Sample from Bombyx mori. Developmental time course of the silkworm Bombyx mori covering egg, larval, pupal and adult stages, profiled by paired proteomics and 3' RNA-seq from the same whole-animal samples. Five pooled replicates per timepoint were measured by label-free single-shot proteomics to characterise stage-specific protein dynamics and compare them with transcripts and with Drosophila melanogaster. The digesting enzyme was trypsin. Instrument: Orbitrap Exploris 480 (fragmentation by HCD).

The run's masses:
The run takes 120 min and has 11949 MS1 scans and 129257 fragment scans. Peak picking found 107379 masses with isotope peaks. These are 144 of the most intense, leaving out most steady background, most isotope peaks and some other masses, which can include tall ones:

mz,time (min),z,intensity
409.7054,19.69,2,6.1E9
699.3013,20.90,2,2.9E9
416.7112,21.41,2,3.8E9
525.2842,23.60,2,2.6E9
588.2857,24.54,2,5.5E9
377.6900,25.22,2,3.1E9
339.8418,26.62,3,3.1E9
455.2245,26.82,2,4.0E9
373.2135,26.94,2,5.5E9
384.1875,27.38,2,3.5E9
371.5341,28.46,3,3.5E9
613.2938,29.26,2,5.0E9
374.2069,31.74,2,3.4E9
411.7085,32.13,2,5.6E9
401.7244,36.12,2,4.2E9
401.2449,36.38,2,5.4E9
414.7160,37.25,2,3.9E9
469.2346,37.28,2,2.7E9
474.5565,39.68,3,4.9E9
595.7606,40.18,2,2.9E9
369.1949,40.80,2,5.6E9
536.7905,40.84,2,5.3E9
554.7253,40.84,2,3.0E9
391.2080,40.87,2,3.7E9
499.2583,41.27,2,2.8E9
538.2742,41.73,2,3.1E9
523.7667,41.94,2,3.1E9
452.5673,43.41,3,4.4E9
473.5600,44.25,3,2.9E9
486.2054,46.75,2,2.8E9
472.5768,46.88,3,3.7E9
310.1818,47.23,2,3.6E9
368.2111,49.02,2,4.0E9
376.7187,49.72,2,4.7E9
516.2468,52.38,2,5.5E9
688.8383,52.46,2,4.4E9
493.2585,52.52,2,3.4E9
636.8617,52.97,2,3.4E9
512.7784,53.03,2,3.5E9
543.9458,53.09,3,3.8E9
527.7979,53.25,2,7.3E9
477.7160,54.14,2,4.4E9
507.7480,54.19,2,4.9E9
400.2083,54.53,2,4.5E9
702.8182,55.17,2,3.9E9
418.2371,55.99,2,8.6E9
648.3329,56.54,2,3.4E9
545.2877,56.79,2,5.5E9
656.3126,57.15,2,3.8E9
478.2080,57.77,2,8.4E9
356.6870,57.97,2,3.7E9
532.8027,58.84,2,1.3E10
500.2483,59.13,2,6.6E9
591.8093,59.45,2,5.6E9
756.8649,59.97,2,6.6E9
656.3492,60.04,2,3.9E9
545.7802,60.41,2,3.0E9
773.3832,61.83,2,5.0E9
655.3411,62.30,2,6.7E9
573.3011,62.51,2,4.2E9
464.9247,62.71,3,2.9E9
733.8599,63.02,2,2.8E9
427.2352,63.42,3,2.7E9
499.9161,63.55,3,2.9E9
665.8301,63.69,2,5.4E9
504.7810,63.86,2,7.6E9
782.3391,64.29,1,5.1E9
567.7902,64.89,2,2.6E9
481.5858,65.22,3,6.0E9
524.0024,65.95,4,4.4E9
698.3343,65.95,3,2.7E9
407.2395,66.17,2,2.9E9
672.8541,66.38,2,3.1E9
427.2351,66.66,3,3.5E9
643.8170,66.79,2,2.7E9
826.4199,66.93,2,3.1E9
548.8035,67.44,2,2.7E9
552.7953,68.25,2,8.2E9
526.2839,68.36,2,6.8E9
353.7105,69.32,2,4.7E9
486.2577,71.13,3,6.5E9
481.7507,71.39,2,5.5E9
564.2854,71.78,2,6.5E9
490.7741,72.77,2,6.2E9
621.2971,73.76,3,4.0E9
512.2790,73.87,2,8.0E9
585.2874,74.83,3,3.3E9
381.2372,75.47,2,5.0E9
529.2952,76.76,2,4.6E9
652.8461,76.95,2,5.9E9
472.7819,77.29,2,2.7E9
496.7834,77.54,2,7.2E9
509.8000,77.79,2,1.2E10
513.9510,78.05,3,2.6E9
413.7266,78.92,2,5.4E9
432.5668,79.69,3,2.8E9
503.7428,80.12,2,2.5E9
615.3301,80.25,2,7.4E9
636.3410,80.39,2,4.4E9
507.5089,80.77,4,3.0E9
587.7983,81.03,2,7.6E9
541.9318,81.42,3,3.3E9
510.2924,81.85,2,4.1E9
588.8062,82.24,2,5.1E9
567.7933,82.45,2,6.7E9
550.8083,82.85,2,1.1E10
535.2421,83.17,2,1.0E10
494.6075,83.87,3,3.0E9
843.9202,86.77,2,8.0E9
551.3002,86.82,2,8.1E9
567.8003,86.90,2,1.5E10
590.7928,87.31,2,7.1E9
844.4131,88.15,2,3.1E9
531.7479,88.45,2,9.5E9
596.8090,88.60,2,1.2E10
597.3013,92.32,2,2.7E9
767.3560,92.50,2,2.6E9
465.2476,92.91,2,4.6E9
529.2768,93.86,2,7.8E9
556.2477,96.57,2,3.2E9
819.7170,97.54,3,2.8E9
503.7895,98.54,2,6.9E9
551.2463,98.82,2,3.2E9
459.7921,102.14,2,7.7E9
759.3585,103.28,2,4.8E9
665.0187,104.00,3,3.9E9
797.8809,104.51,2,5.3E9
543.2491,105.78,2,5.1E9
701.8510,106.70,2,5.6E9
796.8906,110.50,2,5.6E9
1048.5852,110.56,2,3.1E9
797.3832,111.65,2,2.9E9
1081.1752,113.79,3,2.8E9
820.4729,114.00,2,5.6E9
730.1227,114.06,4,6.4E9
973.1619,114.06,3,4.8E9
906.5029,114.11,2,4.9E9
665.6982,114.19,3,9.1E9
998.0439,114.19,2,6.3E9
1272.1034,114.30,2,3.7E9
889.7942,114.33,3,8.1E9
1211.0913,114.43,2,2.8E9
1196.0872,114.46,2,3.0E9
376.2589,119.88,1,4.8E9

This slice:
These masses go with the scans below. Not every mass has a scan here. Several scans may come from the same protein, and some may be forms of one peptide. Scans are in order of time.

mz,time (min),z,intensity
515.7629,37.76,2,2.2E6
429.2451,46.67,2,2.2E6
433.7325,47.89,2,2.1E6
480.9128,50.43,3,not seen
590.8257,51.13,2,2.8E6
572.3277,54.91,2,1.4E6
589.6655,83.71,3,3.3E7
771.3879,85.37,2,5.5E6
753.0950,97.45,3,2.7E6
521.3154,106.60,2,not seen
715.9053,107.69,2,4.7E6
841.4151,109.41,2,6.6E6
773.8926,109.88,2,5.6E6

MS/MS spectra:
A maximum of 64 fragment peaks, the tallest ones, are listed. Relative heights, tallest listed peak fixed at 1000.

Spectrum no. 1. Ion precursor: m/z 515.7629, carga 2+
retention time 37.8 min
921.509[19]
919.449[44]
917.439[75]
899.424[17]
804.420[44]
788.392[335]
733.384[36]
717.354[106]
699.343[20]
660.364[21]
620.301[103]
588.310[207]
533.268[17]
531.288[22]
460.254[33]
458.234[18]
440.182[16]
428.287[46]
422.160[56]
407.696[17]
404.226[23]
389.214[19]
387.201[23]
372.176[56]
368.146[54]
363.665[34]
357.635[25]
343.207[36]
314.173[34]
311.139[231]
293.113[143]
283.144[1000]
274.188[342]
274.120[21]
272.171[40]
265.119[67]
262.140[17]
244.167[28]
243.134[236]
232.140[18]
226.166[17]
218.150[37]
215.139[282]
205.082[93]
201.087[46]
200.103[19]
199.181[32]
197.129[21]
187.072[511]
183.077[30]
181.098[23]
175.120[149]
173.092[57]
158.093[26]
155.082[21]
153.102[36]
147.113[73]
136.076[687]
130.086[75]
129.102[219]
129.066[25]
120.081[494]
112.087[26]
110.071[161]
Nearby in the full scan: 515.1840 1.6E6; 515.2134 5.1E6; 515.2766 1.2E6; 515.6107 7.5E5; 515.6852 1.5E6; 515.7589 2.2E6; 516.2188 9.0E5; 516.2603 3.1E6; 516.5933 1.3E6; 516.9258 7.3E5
Fragment annotation:
274.19 → y2
788.39 → y8
215.14 → a2
243.13 → b2
588.31 → y6
175.12 → y1
717.35 → y7
917.44 → y9
314.17 → b3
460.25 → y4
112.09 → imm(R-NH3)
158.09 → y1-NH3
531.29 → y5
699.34 → y7-H2O
200.10 → GAA internal
389.21 → y3
899.42 → y9-H2O
Sequence: LEAEGAADVR
P(correct): 99%
From: Tyrosine-protein phosphatase non-receptor type 9 (A0A8R2G9H2)
Likely co-fragmented peptide: KNTFHDAISETQR (3+, m/z 516.26): y3 404.23, y4 533.27, y5 620.30, y6 733.38, y7 804.42, y8 919.45

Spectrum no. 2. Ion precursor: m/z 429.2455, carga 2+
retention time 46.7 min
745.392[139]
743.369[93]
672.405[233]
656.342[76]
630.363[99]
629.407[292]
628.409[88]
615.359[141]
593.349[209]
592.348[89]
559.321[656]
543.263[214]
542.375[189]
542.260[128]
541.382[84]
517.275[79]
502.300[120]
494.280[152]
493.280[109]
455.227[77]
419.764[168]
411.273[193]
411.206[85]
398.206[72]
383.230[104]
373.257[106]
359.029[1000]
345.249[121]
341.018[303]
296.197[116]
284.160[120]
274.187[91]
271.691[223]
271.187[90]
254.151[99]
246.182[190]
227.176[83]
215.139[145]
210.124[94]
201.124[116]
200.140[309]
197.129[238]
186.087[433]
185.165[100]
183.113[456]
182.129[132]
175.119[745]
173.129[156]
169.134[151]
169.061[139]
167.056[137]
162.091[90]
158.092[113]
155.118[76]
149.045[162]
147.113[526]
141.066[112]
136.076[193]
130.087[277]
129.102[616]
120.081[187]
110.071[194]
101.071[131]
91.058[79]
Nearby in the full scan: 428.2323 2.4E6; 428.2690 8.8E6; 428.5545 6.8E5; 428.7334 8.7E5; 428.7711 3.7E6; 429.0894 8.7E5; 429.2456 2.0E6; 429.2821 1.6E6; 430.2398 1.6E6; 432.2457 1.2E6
Fragment annotation:
175.12 → y1
559.32 → y5
186.09 → b2
672.41 → y6
169.06 → b2-NH3
502.30 → y4
158.09 → a2
373.26 → y3
274.19 → y2
Sequence: ANIGEVVR
P(correct): 95%
From: Ig-like domain-containing protein (A0A8R2M1R1)

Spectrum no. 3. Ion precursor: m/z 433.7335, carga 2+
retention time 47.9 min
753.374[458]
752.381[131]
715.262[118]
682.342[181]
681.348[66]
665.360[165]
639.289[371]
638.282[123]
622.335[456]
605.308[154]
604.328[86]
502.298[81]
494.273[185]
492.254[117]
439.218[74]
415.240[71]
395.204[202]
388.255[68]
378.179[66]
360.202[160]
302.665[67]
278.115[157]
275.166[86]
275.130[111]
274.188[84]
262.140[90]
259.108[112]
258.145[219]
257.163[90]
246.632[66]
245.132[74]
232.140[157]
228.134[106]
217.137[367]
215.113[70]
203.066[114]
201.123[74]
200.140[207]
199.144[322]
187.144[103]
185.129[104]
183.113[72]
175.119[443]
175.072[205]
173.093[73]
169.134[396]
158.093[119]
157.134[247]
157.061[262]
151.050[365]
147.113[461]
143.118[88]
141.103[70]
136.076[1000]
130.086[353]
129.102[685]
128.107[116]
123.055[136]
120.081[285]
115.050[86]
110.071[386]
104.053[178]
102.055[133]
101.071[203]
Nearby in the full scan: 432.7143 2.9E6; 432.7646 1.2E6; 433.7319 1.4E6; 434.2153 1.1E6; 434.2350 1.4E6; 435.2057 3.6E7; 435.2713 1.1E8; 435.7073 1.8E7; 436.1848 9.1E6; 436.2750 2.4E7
Fragment annotation:
136.08 → imm(Y)
753.37 → y6
622.34 → y5
175.12 → y1
217.14 → a2
101.07 → imm(Q)
395.20 → y3
494.27 → y4
104.05 → imm(M)
232.14 → y2
605.31 → y5-NH3
158.09 → y1-NH3
245.13 → b2
215.11 → y2-NH3
378.18 → y3-NH3
Sequence: IMQVYGR
P(correct): 99%
From: Cyclin-Q (101735856, A0A8R1WER1)

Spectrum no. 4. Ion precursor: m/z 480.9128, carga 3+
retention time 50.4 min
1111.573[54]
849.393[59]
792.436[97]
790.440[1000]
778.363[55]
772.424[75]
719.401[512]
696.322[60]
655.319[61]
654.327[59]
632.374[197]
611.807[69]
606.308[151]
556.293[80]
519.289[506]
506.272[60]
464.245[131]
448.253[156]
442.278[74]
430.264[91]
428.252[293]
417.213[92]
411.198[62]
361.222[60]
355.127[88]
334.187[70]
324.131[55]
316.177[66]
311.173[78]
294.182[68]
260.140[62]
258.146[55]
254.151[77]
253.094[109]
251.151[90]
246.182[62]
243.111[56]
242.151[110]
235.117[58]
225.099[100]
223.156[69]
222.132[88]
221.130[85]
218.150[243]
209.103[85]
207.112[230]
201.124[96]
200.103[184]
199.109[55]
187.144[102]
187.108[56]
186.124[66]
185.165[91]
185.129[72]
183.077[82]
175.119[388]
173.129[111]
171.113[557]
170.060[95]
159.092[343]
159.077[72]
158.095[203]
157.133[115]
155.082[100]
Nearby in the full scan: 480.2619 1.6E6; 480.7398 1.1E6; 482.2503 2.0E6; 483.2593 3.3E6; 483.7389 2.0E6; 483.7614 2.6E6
Fragment annotation:
719.40 → y6
175.12 → y1
158.10 → y1-NH3
200.10 → b3
606.31 → y5
464.25 → y8^2
417.21 → b9^2
556.29 → y10^2
772.42 → y7-H2O
611.81 → y11-NH3^2
260.14 → y4^2
506.27 → PSHAL internal
1111.57 → y10
Sequence: GAAQPSHALSC(+57.02)LAR via the M+2 peak
P(correct): 98%
From: Cadherin domain-containing protein (A0A8R2R963)

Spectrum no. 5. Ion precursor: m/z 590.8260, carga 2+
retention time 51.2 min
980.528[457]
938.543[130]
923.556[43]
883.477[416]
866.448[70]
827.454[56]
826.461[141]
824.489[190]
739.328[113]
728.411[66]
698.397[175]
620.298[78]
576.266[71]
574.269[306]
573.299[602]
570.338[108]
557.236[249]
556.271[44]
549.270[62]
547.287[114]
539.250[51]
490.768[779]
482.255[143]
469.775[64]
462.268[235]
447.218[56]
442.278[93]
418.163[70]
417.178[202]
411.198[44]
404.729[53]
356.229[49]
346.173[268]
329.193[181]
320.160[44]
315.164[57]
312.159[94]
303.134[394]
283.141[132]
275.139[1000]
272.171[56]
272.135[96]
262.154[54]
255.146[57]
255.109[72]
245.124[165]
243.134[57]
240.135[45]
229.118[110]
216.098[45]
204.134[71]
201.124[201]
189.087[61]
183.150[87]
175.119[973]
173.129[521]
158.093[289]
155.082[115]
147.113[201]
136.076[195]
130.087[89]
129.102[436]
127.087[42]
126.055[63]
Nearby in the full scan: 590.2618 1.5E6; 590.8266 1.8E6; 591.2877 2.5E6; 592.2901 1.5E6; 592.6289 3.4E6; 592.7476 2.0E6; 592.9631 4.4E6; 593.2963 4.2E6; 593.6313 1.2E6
Fragment annotation:
175.12 → y1
490.77 → y9^2
173.13 → a2
980.53 → y9
883.48 → y8
158.09 → y1-NH3
201.12 → b2
329.19 → y3
698.40 → y6
482.26 → y9-NH3^2
826.46 → y7
283.14 → PGQ internal
155.08 → PG internal
570.34 → y5
442.28 → y4
866.45 → y8-NH3
255.15 → y2-NH3
272.17 → y2
411.20 → PGQQ internal
127.09 → PG-CO internal
Sequence: SLPGQQQLGPR
P(correct): 99%
From: Peroxidase (A0A8R2GCZ5)

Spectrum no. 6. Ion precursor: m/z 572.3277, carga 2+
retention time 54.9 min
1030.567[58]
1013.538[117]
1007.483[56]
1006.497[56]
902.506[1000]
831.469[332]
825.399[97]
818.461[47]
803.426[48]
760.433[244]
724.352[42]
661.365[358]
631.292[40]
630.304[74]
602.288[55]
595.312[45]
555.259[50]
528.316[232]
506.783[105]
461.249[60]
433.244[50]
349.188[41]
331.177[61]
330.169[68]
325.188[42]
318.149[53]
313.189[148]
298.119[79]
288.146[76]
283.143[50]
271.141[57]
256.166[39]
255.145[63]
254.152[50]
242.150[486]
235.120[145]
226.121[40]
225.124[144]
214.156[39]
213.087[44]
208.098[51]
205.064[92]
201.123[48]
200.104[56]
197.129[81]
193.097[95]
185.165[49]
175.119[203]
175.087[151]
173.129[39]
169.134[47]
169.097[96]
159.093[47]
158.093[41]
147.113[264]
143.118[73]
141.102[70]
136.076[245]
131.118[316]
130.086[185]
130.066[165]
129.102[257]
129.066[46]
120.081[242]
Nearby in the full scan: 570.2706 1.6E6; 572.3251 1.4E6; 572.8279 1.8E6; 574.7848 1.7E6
Fragment annotation:
902.51 → y9
242.15 → b2
661.37 → y6
831.47 → y8
760.43 → y7
175.12 → y1
313.19 → b3
225.12 → b2-NH3
1013.54 → y10-NH3
506.78 → y10-H2O^2
461.25 → y4
1030.57 → y10
271.14 → QAA internal
200.10 → QA internal
201.12 → SL internal
158.09 → y1-NH3
173.13 → SL-CO internal
214.16 → a2
Sequence: IQAAVSLQASR
P(correct): 99%
From: Cadherin domain-containing protein (A0A8R2R963)

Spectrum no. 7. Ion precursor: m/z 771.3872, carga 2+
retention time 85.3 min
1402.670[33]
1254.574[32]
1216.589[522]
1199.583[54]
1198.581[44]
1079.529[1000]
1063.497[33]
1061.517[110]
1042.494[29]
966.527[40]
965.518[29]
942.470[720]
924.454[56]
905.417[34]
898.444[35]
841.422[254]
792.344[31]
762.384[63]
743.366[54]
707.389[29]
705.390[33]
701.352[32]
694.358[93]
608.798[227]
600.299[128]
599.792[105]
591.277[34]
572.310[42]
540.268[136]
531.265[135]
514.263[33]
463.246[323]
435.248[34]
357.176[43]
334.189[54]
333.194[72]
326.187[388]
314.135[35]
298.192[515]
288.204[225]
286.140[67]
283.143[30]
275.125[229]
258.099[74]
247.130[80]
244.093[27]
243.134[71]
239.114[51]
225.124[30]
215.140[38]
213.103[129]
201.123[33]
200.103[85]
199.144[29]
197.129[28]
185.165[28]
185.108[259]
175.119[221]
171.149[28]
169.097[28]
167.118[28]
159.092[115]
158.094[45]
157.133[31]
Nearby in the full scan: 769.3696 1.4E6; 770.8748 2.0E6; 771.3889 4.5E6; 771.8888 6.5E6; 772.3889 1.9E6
Fragment annotation: no ion series assigned
Sequence: no confident match

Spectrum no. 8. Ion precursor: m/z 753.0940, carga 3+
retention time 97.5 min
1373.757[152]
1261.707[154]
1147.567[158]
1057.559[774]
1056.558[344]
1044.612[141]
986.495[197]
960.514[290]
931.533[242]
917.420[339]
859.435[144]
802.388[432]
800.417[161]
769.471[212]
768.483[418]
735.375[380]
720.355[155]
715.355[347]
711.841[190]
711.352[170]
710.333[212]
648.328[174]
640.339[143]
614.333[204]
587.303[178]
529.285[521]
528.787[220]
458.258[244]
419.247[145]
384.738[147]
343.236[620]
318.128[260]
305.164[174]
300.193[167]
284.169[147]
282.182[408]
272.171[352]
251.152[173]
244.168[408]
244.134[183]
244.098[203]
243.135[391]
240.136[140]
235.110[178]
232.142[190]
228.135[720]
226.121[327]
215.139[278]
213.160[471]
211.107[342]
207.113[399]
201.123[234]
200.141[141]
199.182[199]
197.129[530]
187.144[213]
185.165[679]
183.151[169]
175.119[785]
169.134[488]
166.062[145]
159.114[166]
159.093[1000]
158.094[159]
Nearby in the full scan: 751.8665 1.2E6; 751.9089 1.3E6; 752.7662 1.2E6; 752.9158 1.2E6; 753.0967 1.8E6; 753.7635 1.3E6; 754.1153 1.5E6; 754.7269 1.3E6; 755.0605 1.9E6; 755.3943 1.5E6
Fragment annotation:
228.14 → b2
343.24 → y3
211.11 → b2-NH3
931.53 → y8
1373.76 → y12
384.74 → y7^2
200.14 → a2
1044.61 → y9
Sequence: VQFAPVIKDDVIYPQTVPVK via the M+1 peak
P(correct): 85%
From: Ig-like domain-containing protein (A0A8R2M1R1)

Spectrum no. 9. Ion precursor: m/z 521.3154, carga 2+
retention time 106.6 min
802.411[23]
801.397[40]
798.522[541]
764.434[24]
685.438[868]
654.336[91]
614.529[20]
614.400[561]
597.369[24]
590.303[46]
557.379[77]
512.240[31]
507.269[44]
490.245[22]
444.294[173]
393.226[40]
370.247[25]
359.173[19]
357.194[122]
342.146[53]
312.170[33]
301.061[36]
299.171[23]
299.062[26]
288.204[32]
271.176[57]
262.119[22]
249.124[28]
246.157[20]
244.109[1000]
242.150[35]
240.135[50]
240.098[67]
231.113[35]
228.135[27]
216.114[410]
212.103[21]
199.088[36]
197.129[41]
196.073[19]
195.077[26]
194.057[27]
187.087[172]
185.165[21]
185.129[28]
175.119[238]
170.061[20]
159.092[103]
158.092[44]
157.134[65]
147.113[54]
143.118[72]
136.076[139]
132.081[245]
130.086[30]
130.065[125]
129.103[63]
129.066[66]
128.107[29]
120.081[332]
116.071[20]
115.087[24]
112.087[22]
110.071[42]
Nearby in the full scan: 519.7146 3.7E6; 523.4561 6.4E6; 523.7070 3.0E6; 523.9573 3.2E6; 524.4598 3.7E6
Fragment annotation:
244.11 → b2
685.44 → y7
614.40 → y6
798.52 → y8
216.11 → a2
175.12 → y1
444.29 → y4
357.19 → b3
159.09 → imm(W)
557.38 → y5
129.07 → AG internal
157.13 → LA-CO internal
271.18 → y2-NH3
158.09 → y1-NH3
242.15 → LAG internal
288.20 → y2
185.13 → LA internal
228.14 → GLG internal
370.25 → y3-NH3
597.37 → y6-NH3
299.17 → AGLG internal
112.09 → imm(R-NH3)
Sequence: GWLAGLGVLR
P(correct): 99%
From: Cadherin domain-containing protein (A0A8R2R963)

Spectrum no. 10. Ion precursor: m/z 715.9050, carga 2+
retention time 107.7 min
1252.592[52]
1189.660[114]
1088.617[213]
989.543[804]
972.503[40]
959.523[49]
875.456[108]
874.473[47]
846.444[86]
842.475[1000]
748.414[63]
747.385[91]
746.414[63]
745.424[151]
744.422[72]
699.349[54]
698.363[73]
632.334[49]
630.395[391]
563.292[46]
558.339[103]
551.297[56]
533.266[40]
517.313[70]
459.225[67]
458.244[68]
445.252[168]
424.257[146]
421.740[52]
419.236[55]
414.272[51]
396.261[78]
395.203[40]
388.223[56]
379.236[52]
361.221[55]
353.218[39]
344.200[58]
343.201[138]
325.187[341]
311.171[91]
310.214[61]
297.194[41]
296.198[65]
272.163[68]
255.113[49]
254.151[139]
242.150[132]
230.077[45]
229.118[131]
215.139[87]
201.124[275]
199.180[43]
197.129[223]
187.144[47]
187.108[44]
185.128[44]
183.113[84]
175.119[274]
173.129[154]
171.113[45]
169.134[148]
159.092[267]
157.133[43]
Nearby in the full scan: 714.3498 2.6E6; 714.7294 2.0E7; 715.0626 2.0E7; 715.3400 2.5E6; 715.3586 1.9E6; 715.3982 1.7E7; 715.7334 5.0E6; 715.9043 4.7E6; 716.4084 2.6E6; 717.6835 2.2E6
Fragment annotation:
842.48 → y8
989.54 → y9
630.40 → y6
325.19 → b4-H2O
201.12 → TV internal
175.12 → y1
197.13 → LT-H2O internal
1088.62 → y10
173.13 → TV-CO internal
745.42 → y7
424.26 → b5-H2O
254.15 → GLT-H2O internal
343.20 → b4
242.15 → b3
229.12 → DL internal
1189.66 → y11
215.14 → LT internal
183.11 → TV-H2O internal
517.31 → y5
272.16 → GLT internal
459.23 → VFPD internal
344.20 → VFP internal
361.22 → y3
421.74 → y8^2
187.14 → LT-CO internal
171.11 → GL internal
187.11 → VS internal
Sequence: AGLTVFPDLGVSVR
P(correct): 99%
From: Cadherin domain-containing protein (A0A8R2R963)

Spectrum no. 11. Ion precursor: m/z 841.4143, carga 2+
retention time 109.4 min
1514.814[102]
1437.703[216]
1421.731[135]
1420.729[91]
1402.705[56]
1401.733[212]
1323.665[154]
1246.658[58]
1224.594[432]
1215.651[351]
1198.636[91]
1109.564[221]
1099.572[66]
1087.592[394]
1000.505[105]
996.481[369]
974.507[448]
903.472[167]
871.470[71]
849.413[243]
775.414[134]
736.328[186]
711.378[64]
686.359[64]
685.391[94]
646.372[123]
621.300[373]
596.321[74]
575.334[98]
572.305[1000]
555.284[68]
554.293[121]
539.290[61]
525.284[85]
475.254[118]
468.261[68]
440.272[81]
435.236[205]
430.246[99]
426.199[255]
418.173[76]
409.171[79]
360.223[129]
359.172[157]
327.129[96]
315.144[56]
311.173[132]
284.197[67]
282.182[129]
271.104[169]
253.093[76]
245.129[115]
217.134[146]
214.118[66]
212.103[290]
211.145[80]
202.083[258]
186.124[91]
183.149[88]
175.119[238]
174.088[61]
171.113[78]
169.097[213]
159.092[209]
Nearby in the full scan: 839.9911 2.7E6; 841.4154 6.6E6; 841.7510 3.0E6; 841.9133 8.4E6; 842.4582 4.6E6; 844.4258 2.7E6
Fragment annotation:
1224.59 → y10
621.30 → y5
996.48 → y8
426.20 → PNVD internal
849.41 → y7
175.12 → y1
1109.56 → y9
1437.70 → y12
435.24 → y3
736.33 → y6
359.17 → b3
1323.67 → y11
217.13 → a2
311.17 → PNV internal
475.25 → VDLF internal
245.13 → b2
555.28 → y9^2
686.36 → b6
Sequence: FPNVDLFIDGEPYR
P(correct): 99%
From: Cadherin domain-containing protein (A0A8R2R963)

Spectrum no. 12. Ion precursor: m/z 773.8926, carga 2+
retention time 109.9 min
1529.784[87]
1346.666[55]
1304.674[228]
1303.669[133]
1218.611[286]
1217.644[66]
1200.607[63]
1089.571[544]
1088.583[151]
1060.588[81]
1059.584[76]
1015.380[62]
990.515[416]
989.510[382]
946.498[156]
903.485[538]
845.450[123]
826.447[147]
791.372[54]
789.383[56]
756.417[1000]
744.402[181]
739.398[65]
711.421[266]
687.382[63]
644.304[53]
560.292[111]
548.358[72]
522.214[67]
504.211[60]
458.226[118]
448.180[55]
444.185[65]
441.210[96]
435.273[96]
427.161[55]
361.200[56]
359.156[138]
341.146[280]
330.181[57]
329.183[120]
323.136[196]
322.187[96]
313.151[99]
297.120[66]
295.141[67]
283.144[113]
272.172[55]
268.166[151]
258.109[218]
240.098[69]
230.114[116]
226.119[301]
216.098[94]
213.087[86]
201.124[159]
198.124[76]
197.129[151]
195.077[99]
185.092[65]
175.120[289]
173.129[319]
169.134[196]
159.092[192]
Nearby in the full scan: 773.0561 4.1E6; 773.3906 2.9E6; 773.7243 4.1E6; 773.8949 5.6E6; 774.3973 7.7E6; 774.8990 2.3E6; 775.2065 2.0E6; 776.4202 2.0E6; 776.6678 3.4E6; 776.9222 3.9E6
Fragment annotation:
756.42 → y6
1089.57 → y8
903.49 → y7
173.13 → a2
175.12 → y1
1218.61 → y9
258.11 → QE internal
169.13 → PV-CO internal
159.09 → imm(W)
201.12 → b2
268.17 → PVA internal
197.13 → PV internal
329.18 → b3
458.23 → b4
230.11 → QE-CO internal
560.29 → y4
240.10 → QE-H2O internal
444.19 → QEW internal
1200.61 → y9-H2O
361.20 → y2
1346.67 → y10
791.37 → b6
644.30 → b5
Sequence: SLQEWFPVAQWR
P(correct): 99%
From: Cyclin-Q (101735856, A0A8R1WER1)

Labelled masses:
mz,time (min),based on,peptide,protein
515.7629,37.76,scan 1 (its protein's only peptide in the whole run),LEAEGAADVR,Tyrosine-protein phosphatase non-receptor type 9 (A0A8R2G9H2) (rests on one peptide)
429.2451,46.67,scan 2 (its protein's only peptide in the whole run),ANIGEVVR,Ig-like domain-containing protein (A0A8R2M1R1) (rests on one peptide)
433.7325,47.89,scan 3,IMQVYGR,Cyclin-Q (A0A8R1WER1)
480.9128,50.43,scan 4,GAAQPSHALSC(+57.02)LAR via the M+2 peak,Cadherin domain-containing protein (A0A8R2R963)
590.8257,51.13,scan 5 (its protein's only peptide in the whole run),SLPGQQQLGPR,Peroxidase (A0A8R2GCZ5) (rests on one peptide)
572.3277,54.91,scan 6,IQAAVSLQASR,Cadherin domain-containing protein (A0A8R2R963)
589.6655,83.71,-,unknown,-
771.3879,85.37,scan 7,unknown,-
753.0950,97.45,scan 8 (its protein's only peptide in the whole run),VQFAPVIKDDVIYPQTVPVK via the M+1 peak,Ig-like domain-containing protein (A0A8R2M1R1) (rests on one peptide)
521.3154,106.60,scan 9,GWLAGLGVLR,Cadherin domain-containing protein (A0A8R2R963)
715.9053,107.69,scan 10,AGLTVFPDLGVSVR,Cadherin domain-containing protein (A0A8R2R963)
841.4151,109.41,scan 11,FPNVDLFIDGEPYR,Cadherin domain-containing protein (A0A8R2R963)
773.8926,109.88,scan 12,SLQEWFPVAQWR,Cyclin-Q (A0A8R1WER1)

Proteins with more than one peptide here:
- Scans 2 and 8: 2 peptides of Ig-like domain-containing protein (A0A8R2M1R1). These scans cover residues 43-50 and 684-703 of its 870 residues.
- Scans 3 and 12: 2 peptides of Cyclin-Q (101735856, A0A8R1WER1). These scans cover residues 151-162 and 239-245 of its 250 residues.
- Scans 4, 6, 9, 10 and 11: 5 peptides of Cadherin domain-containing protein (A0A8R2R963). These scans cover residues 279-289, 454-467, 511-534 and 633-646 of its 953 residues.